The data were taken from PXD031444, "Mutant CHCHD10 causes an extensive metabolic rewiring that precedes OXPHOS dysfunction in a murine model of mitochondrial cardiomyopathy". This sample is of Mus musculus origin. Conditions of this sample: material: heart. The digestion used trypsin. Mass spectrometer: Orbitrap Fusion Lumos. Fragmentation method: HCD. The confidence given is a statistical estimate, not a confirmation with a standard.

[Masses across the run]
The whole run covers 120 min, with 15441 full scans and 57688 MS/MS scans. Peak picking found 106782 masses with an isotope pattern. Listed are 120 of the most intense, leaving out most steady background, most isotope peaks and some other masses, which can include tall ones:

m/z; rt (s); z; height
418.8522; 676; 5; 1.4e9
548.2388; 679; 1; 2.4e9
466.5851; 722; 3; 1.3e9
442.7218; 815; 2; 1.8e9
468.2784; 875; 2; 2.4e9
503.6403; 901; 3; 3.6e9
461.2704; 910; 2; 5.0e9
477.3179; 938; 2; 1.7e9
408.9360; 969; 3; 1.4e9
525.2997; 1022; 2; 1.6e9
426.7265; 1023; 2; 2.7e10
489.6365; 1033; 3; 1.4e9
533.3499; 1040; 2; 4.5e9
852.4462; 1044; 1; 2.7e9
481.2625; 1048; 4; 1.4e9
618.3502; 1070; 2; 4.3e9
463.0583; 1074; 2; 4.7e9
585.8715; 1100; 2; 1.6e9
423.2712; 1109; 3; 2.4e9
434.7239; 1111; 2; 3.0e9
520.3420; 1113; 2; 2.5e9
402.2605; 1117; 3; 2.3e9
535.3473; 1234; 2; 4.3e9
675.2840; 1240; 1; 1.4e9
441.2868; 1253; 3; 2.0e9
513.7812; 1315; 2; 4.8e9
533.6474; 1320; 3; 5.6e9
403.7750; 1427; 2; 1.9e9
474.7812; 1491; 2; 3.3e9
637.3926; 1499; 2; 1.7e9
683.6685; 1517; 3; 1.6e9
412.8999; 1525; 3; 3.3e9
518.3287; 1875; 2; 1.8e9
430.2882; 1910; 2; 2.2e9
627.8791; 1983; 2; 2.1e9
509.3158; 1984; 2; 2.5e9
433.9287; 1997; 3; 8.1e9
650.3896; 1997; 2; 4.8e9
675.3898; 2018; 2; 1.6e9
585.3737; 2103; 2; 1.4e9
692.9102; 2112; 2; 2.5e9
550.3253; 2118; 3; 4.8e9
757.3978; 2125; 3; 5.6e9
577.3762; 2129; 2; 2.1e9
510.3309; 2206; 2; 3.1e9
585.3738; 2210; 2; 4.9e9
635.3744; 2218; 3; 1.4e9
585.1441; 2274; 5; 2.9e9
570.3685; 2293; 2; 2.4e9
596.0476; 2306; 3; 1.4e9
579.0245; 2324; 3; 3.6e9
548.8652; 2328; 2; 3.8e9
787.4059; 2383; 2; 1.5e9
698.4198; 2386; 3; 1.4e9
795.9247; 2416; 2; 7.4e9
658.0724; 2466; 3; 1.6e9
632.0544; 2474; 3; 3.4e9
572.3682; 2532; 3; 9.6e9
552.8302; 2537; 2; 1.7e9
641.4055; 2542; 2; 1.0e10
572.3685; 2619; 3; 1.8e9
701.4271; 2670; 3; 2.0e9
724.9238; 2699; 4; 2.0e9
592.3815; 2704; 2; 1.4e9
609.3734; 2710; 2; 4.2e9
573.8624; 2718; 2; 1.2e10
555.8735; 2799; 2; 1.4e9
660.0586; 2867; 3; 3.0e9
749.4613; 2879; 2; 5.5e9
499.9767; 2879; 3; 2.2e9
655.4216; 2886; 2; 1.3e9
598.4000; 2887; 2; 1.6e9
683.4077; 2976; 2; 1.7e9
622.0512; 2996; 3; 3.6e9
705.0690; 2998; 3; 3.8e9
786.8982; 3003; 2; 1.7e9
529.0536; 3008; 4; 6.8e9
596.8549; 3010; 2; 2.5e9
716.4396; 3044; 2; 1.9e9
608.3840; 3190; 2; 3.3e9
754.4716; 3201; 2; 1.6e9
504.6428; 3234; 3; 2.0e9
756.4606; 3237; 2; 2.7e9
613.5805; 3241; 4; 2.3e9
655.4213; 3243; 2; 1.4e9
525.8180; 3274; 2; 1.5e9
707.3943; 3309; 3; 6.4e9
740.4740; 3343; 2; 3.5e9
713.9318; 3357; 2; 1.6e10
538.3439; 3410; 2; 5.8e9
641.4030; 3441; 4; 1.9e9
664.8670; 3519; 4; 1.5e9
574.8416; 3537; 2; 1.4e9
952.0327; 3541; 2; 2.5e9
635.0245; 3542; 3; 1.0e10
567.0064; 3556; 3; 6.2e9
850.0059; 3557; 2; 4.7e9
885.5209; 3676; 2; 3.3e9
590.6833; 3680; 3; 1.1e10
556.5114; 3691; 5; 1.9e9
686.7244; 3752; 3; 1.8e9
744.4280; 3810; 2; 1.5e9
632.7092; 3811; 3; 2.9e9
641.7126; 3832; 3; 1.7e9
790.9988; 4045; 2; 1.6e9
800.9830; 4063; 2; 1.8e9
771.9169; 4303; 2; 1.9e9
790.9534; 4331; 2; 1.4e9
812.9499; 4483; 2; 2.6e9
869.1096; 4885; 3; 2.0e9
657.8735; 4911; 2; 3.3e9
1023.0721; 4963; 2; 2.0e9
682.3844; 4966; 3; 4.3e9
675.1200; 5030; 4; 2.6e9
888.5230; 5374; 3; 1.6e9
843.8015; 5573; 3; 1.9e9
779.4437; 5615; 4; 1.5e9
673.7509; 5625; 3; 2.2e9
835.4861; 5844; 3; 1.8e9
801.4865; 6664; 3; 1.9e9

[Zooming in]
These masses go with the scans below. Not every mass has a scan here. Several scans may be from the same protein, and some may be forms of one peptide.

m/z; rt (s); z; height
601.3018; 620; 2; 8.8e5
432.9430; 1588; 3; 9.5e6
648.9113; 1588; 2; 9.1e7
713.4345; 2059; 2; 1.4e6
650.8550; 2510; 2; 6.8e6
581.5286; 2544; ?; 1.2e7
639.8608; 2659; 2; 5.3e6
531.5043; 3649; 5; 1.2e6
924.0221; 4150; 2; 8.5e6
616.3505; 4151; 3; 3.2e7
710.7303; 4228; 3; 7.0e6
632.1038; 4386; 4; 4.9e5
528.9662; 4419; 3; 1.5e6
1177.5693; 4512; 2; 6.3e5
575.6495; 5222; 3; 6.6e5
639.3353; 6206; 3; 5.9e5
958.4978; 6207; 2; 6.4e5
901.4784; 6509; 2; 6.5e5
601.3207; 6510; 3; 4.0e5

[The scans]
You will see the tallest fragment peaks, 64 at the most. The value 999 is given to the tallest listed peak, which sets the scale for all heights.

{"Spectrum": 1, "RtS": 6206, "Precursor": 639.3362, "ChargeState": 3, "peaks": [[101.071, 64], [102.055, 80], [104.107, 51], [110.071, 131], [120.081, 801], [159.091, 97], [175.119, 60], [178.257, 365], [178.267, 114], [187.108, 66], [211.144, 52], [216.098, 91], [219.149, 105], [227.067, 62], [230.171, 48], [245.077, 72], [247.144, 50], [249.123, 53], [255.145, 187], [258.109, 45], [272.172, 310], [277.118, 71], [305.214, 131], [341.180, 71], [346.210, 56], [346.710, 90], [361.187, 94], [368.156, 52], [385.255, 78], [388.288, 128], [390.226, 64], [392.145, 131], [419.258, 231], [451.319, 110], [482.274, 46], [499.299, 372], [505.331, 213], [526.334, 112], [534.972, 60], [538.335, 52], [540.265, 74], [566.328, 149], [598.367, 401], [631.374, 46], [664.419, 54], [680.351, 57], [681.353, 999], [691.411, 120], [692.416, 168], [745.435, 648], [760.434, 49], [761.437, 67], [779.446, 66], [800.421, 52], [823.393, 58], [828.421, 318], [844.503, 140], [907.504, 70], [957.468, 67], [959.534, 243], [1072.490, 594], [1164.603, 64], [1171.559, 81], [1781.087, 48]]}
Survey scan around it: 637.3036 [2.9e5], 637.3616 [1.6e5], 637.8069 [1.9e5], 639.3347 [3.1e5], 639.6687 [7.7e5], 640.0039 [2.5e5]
Top hit: [TMTpro]-NFDFEDVFVNIPR (prob. 0.99)
Source protein: NADH dehydrogenase [ubiquinone] 1 alpha subcomplex subunit 9, mitochondrial (Ndufa9, Q9DC69)
Fragment annotation:
102.06  immonium E
120.08  immonium F
175.12  y1
211.14  int. IP
219.15  int. VF-CO
227.07  int. ED-H2O
245.08  int. ED
247.14  int. VF
249.12  int. FE-CO
255.15  y2-NH3
272.17  y2
277.12  int. FE
305.21  whole tag
346.21  int. VFV
361.19  int. FVN
385.26  y3
392.15  int. DFE
419.26  b1
482.27  y4-NH3
499.30  y4
538.34  a2
566.33  b2
598.37  y5
681.35  b3
745.44  y6
800.42  a4
828.42  b4
844.50  y7
957.47  b5
959.53  y8
1072.49  b6
1171.56  b7

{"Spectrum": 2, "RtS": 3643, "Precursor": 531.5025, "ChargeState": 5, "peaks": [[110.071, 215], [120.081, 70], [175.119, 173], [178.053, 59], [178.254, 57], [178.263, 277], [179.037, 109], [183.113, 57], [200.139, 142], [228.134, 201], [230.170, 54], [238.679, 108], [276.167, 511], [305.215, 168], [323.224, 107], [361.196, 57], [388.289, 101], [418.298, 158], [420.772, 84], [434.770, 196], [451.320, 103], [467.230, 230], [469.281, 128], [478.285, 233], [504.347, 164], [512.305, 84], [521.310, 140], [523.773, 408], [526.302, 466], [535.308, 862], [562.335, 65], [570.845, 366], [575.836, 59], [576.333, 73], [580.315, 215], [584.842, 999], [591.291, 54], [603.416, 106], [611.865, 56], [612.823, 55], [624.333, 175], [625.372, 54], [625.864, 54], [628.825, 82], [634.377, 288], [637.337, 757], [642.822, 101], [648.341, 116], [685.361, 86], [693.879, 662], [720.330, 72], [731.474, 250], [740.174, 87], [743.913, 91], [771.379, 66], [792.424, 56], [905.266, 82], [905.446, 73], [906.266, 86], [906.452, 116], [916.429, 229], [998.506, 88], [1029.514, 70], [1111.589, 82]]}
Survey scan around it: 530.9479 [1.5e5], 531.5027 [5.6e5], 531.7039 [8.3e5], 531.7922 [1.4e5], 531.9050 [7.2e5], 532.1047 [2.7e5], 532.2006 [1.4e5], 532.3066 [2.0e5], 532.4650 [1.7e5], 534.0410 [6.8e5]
Top hit: K[TMTpro]AVQHSNVVINLIGREWETR (prob. 0.99)
Source protein: NADH dehydrogenase [ubiquinone] 1 alpha subcomplex subunit 9, mitochondrial (Ndufa9, Q9DC69)
Fragment annotation:
110.07  immonium H
175.12  y1
200.14  int. VQ-CO
228.13  int. VQ
276.17  y2
305.22  whole tag
434.77  b5++
467.23  y7++
469.28  b6-H2O++
478.29  b6++
504.35  b2
523.77  y8++
526.30  b7-H2O++
535.31  b7++
575.84  b8-H2O++
576.33  b8-NH3++
580.32  y9++
584.84  b8++
591.29  y4
603.42  b3
625.37  b9-H2O++
625.86  b9-NH3++
628.83  y10-NH3++
634.38  b9++
637.34  y10++
685.36  y11-NH3++
693.88  y11++
720.33  y5
731.47  b4
916.43  y7-NH3
1029.51  y8-NH3

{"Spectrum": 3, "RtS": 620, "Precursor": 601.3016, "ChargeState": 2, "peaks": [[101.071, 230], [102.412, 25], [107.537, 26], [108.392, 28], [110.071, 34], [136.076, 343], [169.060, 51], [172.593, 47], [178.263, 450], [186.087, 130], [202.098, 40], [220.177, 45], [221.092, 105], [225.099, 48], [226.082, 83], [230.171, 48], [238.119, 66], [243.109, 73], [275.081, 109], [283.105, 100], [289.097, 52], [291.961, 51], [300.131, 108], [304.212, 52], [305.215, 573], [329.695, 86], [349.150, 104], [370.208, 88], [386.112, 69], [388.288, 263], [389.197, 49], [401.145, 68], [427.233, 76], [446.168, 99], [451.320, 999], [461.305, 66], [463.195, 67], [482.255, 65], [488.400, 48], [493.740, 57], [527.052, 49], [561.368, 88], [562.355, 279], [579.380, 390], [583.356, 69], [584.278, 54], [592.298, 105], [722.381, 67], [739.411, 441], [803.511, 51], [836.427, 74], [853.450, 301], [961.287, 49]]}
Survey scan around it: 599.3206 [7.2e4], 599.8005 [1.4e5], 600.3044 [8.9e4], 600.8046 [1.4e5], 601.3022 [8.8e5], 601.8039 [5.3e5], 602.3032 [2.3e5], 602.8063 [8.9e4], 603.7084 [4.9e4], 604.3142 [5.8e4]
Top hit: YGQNC[Carbamidomethyl]QK[TMTpro] (prob. 0.98)
Source protein: Protein phosphatase 1G (Ppm1g, Q61074)
Fragment annotation:
101.07  immonium Q
136.08  immonium Y
186.09  int. GQ
221.09  b2
243.11  int. QN
275.08  int. NC[Carbamidomethyl]
289.10  int. C[Carbamidomethyl]Q
300.13  int. GQN
305.22  whole tag
349.15  b3
427.23  y4++
446.17  b4-NH3
451.32  y1
463.20  b4
561.37  y2-H2O
562.36  y2-NH3
579.38  y2
592.30  precursor-H2O++
722.38  y3-NH3
739.41  y3
836.43  y4-NH3
853.45  y4

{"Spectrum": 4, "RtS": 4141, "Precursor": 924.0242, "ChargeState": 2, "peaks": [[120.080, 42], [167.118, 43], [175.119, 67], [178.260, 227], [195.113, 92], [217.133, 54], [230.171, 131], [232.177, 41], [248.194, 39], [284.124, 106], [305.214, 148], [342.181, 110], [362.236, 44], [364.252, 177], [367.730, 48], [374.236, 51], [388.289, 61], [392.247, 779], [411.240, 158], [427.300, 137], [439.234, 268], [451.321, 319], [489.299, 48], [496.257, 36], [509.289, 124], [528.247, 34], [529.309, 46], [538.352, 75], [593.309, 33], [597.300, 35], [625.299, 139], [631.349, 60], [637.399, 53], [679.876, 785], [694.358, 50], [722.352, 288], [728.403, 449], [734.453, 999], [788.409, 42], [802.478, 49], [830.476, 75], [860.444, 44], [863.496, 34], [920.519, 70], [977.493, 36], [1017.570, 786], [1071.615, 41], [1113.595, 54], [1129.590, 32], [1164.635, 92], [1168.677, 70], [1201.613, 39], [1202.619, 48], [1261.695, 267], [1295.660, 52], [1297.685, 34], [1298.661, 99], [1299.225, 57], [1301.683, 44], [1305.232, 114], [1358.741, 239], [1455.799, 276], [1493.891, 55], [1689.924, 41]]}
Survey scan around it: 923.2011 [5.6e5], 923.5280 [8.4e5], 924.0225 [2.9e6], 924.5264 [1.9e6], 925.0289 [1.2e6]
Top hit: [TMTpro]-SPPPFPGEPWK[TMTpro] (prob. 0.99)
Source protein: Heat shock protein beta-8 (Hspb8, Q9JK92)
Fragment annotation:
120.08  immonium F
167.12  int. PP-CO
195.11  int. PP
284.12  int. PGE
305.21  whole tag
342.18  int. PPF
364.25  a1
392.25  b1
439.23  int. PPPF
451.32  y1
489.30  b2
496.26  int. PPFPG
509.29  y6++
528.25  int. PFPGE
593.31  int. PPPFPG
625.30  int. PPFPGE
631.35  y8++
637.40  y2
679.88  y9++
728.40  y10++
734.45  y3
802.48  a5
830.48  b5
863.50  y4
920.52  y5
1017.57  y6
1113.60  b8
1164.64  y7
1261.70  y8
1358.74  y9
1455.80  y10

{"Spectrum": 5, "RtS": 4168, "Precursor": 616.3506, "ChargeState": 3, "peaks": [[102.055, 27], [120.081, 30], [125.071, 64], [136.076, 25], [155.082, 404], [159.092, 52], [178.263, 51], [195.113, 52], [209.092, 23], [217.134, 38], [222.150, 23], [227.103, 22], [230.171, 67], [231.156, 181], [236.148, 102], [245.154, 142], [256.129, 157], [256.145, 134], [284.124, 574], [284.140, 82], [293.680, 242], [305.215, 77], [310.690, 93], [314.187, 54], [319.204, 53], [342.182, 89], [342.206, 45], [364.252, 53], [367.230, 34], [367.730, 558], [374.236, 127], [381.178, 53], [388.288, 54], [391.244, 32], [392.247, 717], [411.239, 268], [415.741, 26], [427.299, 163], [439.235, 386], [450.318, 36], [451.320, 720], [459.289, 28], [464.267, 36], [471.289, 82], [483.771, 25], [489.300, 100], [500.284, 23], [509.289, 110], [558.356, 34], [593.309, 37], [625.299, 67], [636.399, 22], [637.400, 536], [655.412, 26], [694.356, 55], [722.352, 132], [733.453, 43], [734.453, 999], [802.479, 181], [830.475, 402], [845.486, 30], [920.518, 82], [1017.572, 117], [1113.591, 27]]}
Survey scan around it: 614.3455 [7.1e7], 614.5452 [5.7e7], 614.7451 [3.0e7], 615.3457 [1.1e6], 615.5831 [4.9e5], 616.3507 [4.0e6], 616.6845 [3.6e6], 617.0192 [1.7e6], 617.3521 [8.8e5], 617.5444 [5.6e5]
The same neutral mass as scan 4, at another charge and at about the same time. Shared peaks include that scan's b5, b8, y1, y2, y3, y5, y6 and y6++.
Top hit: [TMTpro]-SPPPFPGEPWK[TMTpro] (prob. 0.99)
Source protein: Heat shock protein beta-8 (Hspb8, Q9JK92)
Fragment annotation:
102.06  immonium E
120.08  immonium F
155.08  int. PG
159.09  immonium W
195.11  int. PP
209.09  int. EP-H2O
227.10  int. EP
256.15  int. PW-CO
284.12  int. PGE
284.14  int. PW
305.22  whole tag
310.69  y2-NH3++
319.20  y2++
342.18  int. PPF
364.25  a1
367.73  y3++
381.18  int. PGEP
392.25  b1
439.24  int. PPPF
451.32  y1
471.29  b2-H2O
489.30  b2
500.28  y6-H2O++
509.29  y6++
558.36  a3
593.31  int. PPPFPG
625.30  int. PPFPGE
637.40  y2
734.45  y3
802.48  a5
830.48  b5
845.49  y4-H2O
920.52  y5
1017.57  y6
1113.59  b8

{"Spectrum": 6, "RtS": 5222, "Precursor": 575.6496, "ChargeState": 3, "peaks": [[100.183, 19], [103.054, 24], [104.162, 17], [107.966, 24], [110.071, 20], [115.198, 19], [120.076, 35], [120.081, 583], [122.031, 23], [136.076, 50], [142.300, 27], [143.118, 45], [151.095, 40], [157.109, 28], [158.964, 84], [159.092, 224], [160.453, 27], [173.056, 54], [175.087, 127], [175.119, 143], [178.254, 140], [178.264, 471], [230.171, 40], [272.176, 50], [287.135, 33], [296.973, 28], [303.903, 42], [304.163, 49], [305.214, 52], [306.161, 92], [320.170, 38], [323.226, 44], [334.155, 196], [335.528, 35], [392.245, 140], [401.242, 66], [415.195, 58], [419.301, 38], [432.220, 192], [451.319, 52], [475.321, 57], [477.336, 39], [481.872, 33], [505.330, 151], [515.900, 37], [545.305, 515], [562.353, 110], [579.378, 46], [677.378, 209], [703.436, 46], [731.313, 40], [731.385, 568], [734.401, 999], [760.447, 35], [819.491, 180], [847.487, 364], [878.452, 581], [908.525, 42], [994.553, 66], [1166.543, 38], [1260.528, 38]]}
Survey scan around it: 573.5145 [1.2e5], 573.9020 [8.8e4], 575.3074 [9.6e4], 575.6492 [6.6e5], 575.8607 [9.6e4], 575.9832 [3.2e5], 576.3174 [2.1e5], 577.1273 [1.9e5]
Top hit: [TMTpro]-SLGDGIFWIQER (prob. 0.99)
Source protein: Acyl-coenzyme A thioesterase MBLAC2 (Mblac2, Q8BL86)
Fragment annotation:
120.08  immonium F
157.11  y1-H2O
159.09  immonium W
173.06  int. GD
175.12  y1
287.14  y2-NH3
304.16  y2
305.21  whole tag
306.16  int. FW-CO
334.16  int. FW
392.25  b1
415.20  y3-NH3
432.22  y3
477.34  a2
505.33  b2
545.31  y4
562.35  b3
677.38  b4
731.39  y5
734.40  b5
819.49  a6
847.49  b6
878.45  y6
994.55  b7

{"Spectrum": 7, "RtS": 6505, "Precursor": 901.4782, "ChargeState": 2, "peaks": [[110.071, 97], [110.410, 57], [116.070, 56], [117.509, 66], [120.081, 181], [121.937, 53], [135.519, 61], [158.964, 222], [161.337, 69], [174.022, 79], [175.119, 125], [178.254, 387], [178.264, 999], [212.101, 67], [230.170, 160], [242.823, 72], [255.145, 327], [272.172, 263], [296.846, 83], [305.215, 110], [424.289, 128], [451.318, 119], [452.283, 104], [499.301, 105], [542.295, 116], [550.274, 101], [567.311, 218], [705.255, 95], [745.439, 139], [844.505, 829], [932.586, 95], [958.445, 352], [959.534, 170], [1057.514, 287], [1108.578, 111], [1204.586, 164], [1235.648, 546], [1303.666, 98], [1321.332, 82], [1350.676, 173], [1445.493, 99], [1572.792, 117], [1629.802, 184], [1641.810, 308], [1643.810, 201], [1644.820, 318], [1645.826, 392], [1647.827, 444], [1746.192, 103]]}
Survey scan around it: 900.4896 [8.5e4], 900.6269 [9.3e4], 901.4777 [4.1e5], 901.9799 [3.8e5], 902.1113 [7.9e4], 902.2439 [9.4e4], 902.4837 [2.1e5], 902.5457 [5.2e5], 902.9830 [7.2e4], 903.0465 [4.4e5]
Relative to scan 1, this peptide measures about 114.04 Da lighter. Recurring here: that scan's y1, y2, y4, y6, y7 and y8. Moved by the same mass: that scan's b2 to 452.28 (b1 here), b3 to 567.31 (b2 here), b6 to 958.45 (b5 here), b7 to 1057.51 (b6 here).
Top hit: [TMTpro]-FDFEDVFVNIPR (prob. 0.99)
Source protein: NADH dehydrogenase [ubiquinone] 1 alpha subcomplex subunit 9, mitochondrial (Ndufa9, Q9DC69)
Fragment annotation:
120.08  immonium F
175.12  y1
255.15  y2-NH3
272.17  y2
305.22  whole tag
424.29  a1
452.28  b1
499.30  y4
567.31  b2
745.44  y6
844.51  y7
958.45  b5
959.53  y8
1057.51  b6
1204.59  b7
1235.65  y10
1303.67  b8
1350.68  y11

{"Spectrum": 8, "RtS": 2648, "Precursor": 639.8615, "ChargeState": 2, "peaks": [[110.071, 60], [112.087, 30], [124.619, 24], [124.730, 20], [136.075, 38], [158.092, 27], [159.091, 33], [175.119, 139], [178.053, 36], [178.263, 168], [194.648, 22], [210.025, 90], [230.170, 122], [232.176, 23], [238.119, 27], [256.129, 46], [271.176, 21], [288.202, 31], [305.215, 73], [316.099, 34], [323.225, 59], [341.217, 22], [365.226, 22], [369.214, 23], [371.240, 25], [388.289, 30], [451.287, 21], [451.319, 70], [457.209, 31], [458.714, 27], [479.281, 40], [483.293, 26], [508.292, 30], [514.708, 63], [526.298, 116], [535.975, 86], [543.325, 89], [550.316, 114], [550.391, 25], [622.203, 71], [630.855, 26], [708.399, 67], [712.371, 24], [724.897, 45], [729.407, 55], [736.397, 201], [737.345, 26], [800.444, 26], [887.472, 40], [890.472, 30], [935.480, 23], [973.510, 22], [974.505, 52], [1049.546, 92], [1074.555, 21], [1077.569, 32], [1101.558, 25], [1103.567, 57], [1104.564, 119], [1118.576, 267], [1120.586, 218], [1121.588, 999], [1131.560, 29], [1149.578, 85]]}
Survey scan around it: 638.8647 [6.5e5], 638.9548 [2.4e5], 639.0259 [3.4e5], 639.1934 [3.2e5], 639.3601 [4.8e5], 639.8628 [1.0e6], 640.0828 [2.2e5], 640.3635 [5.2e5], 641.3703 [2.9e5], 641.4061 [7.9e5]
Top hit: [TMTpro]-SSAWPGTLR (prob. 0.99)
Source protein: Heat shock protein beta-8 (Hspb8, Q9JK92)
Fragment annotation:
112.09  immonium R-NH3
158.09  y1-NH3
159.09  immonium W
175.12  y1
238.12  int. PGT-H2O
256.13  int. PGT
271.18  y2-NH3
288.20  y2
305.22  whole tag
369.21  int. PGTL
371.24  y3-H2O
451.29  a2
479.28  b2
526.30  y5-NH3
543.33  y5
550.32  b3
630.86  precursor-H2O++
708.40  a4
712.37  y6-NH3
729.41  y6
736.40  b4
800.44  y7
887.47  y8
890.47  b6
973.51  b7-H2O

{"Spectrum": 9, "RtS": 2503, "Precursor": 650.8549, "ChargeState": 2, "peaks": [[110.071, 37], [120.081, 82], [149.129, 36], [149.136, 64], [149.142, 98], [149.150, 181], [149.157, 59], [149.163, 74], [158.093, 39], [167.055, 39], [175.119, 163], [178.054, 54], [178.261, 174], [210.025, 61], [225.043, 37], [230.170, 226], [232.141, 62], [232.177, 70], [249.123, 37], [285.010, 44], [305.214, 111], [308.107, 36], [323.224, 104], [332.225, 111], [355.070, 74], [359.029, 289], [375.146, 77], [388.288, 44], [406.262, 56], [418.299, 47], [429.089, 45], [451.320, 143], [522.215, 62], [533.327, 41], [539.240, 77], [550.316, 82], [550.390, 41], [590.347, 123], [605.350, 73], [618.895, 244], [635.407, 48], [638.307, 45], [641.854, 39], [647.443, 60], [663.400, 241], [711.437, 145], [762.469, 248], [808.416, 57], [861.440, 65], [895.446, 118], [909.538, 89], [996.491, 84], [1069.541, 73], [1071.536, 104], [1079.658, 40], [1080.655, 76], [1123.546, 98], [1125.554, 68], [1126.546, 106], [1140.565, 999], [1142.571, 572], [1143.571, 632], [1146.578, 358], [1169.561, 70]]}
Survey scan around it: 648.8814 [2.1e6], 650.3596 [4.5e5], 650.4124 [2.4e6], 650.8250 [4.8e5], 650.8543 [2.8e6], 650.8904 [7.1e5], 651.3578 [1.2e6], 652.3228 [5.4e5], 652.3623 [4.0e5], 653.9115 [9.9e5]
Top hit: [TMTpro]-TSGIVFC[Carbamidomethyl]GR (prob. 0.99)
Source protein: NK13 (Serpinb6b, O08804)
Fragment annotation:
120.08  immonium F
158.09  y1-NH3
175.12  y1
232.14  y2
305.21  whole tag
375.15  y3-NH3
406.26  b1
522.22  y4-NH3
539.24  y4
550.32  b3
635.41  a4
638.31  y5
641.85  precursor-H2O++
663.40  b4
762.47  b5
808.42  y7
895.45  y8
909.54  b6

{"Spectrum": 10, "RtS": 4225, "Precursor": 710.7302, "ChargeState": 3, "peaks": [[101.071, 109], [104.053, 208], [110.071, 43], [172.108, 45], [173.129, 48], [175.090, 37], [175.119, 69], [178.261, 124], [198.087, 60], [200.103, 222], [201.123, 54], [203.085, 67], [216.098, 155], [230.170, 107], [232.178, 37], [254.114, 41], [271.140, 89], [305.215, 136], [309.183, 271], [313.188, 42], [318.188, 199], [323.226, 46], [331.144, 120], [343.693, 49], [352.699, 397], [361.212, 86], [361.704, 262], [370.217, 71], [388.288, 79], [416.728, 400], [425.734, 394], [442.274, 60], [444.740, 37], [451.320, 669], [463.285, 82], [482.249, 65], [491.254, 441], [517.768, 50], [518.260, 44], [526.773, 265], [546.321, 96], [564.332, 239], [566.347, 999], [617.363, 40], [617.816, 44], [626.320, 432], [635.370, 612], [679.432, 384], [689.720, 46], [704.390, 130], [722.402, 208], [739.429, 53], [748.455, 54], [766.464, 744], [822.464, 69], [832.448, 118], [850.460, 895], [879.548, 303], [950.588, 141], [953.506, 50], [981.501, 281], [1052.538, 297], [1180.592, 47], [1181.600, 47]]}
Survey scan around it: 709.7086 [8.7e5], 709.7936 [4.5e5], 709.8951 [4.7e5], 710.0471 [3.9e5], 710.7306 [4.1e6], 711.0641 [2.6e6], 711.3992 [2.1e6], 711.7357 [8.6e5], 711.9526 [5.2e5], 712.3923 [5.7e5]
Top hit: [TMTpro]-GTTASQMAQALSLDK[TMTpro] (prob. 0.99)
Source protein: NK13 (Serpinb6b, O08804)
Fragment annotation:
101.07  immonium Q
104.05  immonium M
172.11  int. AQ-CO
173.13  int. LS-CO
175.09  int. MA-CO
198.09  int. SQ-H2O
200.10  int. AQ
201.12  int. LS
203.09  int. MA
216.10  int. SQ
271.14  int. AQA
305.22  whole tag
313.19  int. QAL
331.14  int. QMA
451.32  y1
463.29  b2
546.32  b3-H2O
564.33  b3
566.35  y2
617.36  b4-H2O
635.37  b4
679.43  y3
704.39  b5-H2O
722.40  b5
748.46  y4-H2O
766.46  y4
822.46  a6
832.45  b6-H2O
850.46  b6
879.55  y5
950.59  y6
953.51  a7
981.50  b7
1052.54  b8
1180.59  b9
1181.60  b9 iso1

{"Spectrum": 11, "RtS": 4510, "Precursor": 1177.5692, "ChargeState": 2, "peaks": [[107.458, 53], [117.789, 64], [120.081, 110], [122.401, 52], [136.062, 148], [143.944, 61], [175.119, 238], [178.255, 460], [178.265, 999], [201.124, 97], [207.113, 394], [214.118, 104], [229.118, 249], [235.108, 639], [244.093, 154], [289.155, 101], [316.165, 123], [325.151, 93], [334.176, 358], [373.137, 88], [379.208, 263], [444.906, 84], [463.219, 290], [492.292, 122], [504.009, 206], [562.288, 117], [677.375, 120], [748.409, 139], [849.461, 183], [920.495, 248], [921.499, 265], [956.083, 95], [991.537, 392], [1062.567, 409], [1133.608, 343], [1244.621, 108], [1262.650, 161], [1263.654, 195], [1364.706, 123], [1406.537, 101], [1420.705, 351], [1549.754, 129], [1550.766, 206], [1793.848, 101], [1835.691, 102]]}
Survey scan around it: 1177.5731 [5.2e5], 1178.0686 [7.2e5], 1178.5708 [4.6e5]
Top hit: SFVEVNEEGTEAAAATAANIGFR (prob. 0.99)
Source protein: NK13 (Serpinb6b, O08804)
Fragment annotation:
120.08  immonium F
175.12  y1
201.12  int. VE-CO
207.11  a2
214.12  int. VN
229.12  int. VE
235.11  b2
244.09  int. NE
316.17  b3-H2O
334.18  b3
373.14  int. NEE
379.21  y3
463.22  b4
492.29  y4
562.29  b5
677.38  y6
748.41  y7
849.46  y8
920.50  y9
921.50  y9 iso1
991.54  y10
1062.57  y11
1133.61  y12
1262.65  y13
1263.65  y13 iso1
1549.75  y16
1550.77  y16 iso1

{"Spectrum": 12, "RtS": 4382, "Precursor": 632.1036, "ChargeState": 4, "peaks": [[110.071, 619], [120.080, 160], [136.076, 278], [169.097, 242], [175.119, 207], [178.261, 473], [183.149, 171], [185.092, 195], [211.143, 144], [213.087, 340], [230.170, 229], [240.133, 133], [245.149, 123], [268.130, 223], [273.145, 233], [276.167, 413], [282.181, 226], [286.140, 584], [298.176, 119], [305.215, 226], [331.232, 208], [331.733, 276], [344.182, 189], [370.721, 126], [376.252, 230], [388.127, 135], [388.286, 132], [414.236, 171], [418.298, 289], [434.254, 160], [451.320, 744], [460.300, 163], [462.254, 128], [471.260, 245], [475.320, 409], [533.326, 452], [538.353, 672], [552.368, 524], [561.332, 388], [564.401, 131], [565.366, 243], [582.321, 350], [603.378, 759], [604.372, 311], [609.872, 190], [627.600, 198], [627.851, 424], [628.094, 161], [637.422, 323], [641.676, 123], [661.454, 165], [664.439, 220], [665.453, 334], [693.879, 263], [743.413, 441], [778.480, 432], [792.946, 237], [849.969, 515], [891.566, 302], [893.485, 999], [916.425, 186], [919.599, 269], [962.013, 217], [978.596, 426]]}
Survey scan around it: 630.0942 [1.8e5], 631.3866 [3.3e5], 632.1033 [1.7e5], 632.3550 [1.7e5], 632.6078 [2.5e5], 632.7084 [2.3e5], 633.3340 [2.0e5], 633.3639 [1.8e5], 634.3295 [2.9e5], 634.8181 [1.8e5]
Against scan 2, the neutral mass is about 128.09 Da lighter. Recurring here: that scan's y1, y2 and y11++. Moved by the same mass, divided by the ion's charge: that scan's b2 to 376.25 (b1 here), b3 to 475.32 (b2 here), b4 to 603.38 (b3 here), b5++ to 370.72 (b4++ here), b6++ to 414.24 (b5++ here).
Top hit: [TMTpro]-AVQHSNVVINLIGREWETR (prob. 0.99)
Source protein: NADH dehydrogenase [ubiquinone] 1 alpha subcomplex subunit 9, mitochondrial (Ndufa9, Q9DC69)
Fragment annotation:
110.07  immonium H
175.12  y1
276.17  y2
305.22  whole tag
370.72  b4++
376.25  b1
414.24  b5++
462.25  b6-H2O++
471.26  b6++
475.32  b2
603.38  b3
627.60  precursor-H2O++++
627.85  precursor-NH3++++
641.68  y16+++
693.88  y11++
743.41  y12++
792.95  y13++
849.97  y14++
893.49  y15++
916.43  y7-NH3
962.01  y16++

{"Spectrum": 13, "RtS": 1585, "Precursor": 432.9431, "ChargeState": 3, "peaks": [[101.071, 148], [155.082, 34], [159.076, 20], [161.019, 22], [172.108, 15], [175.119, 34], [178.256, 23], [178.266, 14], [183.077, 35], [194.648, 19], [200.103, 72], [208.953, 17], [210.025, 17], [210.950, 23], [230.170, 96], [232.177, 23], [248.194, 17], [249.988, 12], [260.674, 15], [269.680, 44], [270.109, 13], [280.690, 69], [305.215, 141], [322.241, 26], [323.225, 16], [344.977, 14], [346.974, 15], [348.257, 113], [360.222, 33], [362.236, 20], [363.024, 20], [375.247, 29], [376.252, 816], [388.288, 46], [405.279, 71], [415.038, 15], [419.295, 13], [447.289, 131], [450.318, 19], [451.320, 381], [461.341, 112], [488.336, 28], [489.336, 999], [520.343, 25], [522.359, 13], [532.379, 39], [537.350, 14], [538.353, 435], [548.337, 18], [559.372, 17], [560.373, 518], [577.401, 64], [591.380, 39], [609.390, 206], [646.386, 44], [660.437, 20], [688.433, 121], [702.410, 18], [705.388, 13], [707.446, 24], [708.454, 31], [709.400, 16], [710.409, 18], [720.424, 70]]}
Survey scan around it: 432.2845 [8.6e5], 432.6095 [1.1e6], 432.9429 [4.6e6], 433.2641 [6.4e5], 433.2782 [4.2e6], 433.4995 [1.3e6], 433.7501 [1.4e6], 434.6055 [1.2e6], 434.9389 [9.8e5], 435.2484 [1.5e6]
Top hit: [TMTpro]-AIAQASK[TMTpro] (prob. 0.99)
Source protein: NADH dehydrogenase [ubiquinone] 1 alpha subcomplex subunit 9, mitochondrial (Ndufa9, Q9DC69)
Fragment annotation:
101.07  immonium Q
159.08  int. AS
172.11  int. AQ-CO
200.10  int. AQ
260.67  y2-H2O++
269.68  y2++
305.22  whole tag
348.26  a1
360.22  y4-H2O++
376.25  b1
451.32  y1
461.34  a2
489.34  b2
520.34  y2-H2O
532.38  a3
538.35  y2
560.37  b3
591.38  y3-H2O
609.39  y3
660.44  a4
688.43  b4
720.42  y4-NH3

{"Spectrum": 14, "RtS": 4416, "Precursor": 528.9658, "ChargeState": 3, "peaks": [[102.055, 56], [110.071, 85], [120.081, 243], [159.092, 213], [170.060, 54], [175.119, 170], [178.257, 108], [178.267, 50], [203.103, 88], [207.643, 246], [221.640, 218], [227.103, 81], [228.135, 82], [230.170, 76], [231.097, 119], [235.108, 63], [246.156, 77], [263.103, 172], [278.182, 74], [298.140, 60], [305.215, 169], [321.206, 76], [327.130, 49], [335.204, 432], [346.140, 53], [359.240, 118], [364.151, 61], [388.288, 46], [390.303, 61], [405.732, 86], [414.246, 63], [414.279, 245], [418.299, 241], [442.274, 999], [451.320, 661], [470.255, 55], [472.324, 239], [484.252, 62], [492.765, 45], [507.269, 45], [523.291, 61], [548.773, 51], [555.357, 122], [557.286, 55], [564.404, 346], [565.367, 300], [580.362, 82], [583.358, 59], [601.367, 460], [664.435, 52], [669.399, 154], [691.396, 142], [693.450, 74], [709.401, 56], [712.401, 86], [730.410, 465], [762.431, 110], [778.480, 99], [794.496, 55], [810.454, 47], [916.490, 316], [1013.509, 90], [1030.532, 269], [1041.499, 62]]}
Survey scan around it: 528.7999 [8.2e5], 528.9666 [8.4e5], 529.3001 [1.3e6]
Top hit: [TMTpro]-HINWEELLAR (prob. 0.99)
Source protein: Ribosomal protein S6 kinase beta-1 (Rps6kb1, Q8BSK8)
Fragment annotation:
102.06  immonium E
110.07  immonium H
159.09  immonium W
175.12  y1
221.64  b1++
228.14  int. IN
246.16  y2
278.18  b2++
305.22  whole tag
335.20  b3++
359.24  y3
414.28  a1
442.27  b1
472.32  y4
484.25  b5-NH3++
492.77  b5++
523.29  precursor-NH3+++
548.77  b6-NH3++
555.36  b2
557.29  b6++
583.36  y5-H2O
601.37  y5
669.40  b3
712.40  y6-H2O
730.41  y6
916.49  y7
1013.51  y8-NH3
1030.53  y8

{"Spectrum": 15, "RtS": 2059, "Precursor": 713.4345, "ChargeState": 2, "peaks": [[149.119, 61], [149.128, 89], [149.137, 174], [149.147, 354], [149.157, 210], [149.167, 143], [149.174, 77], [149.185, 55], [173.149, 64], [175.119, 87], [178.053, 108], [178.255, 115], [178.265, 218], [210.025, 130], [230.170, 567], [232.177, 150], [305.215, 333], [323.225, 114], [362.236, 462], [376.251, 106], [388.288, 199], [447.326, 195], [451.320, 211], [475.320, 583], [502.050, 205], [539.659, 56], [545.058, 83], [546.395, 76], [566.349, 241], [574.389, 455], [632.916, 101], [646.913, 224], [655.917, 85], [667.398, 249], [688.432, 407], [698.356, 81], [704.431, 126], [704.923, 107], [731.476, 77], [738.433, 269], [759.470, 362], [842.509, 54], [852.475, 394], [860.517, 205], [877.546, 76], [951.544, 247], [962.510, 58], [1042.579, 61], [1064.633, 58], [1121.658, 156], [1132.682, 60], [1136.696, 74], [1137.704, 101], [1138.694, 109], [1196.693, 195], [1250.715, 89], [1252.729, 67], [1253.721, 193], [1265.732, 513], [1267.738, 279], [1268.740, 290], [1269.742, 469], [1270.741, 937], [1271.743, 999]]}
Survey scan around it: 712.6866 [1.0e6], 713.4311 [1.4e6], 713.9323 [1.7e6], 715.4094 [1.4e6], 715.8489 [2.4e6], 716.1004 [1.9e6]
Top hit: [TMTpro]-GIVNATK[TMTpro]D (prob. 0.99)
Source protein: NADH dehydrogenase [ubiquinone] 1 alpha subcomplex subunit 9, mitochondrial (Ndufa9, Q9DC69)
Fragment annotation:
305.22  whole tag
362.24  b1
447.33  a2
475.32  b2
546.40  a3
566.35  y2
574.39  b3
646.91  b7++
667.40  y3
688.43  b4
704.43  precursor-H2O++
704.92  precursor-NH3++
731.48  a5
738.43  y4
759.47  b5
842.51  b6-H2O
852.48  y5
860.52  b6
951.54  y6
1064.63  y7

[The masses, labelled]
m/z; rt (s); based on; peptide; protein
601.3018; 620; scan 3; YGQNC[Carbamidomethyl]QK[TMTpro]; Ppm1g
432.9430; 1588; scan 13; [TMTpro]-AIAQASK[TMTpro]; Ndufa9
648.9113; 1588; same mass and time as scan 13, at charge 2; [TMTpro]-AIAQASK[TMTpro]; Ndufa9
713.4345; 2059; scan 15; [TMTpro]-GIVNATK[TMTpro]D; Ndufa9
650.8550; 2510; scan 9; [TMTpro]-TSGIVFC[Carbamidomethyl]GR; Serpinb6b
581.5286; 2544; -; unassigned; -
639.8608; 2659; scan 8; [TMTpro]-SSAWPGTLR; Hspb8
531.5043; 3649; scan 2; K[TMTpro]AVQHSNVVINLIGREWETR; Ndufa9
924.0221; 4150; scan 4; [TMTpro]-SPPPFPGEPWK[TMTpro]; Hspb8
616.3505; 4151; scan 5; [TMTpro]-SPPPFPGEPWK[TMTpro]; Hspb8
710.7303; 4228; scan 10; [TMTpro]-GTTASQMAQALSLDK[TMTpro]; Serpinb6b
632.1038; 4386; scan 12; [TMTpro]-AVQHSNVVINLIGREWETR; Ndufa9
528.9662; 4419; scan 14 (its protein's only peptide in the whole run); [TMTpro]-HINWEELLAR; Rps6kb1 (rests on one peptide)
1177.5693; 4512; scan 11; SFVEVNEEGTEAAAATAANIGFR; Serpinb6b
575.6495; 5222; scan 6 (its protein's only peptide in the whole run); [TMTpro]-SLGDGIFWIQER; Mblac2 (rests on one peptide)
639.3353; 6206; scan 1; [TMTpro]-NFDFEDVFVNIPR; Ndufa9
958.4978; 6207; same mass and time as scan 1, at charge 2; [TMTpro]-NFDFEDVFVNIPR; Ndufa9
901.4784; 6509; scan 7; [TMTpro]-FDFEDVFVNIPR; Ndufa9
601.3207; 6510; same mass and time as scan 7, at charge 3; [TMTpro]-FDFEDVFVNIPR; Ndufa9

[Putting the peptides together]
- Scans 1, 2, 7, 12, 13 and 15: 6 peptides of NADH dehydrogenase [ubiquinone] 1 alpha subcomplex subunit 9, mitochondrial (Ndufa9, Q9DC69). These scans cover residues 118-157 and 248-255 of its 377 residues.
- Scans 4, 5 and 8: 2 peptides of Heat shock protein beta-8 (Hspb8, Q9JK92). These scans cover residues 57-65 and 87-97 of its 196 residues.
- Scans 9, 10 and 11: 3 peptides of NK13 (Serpinb6b, O08804). These scans cover residues 47-61, 322-344 and 365-373 of its 377 residues.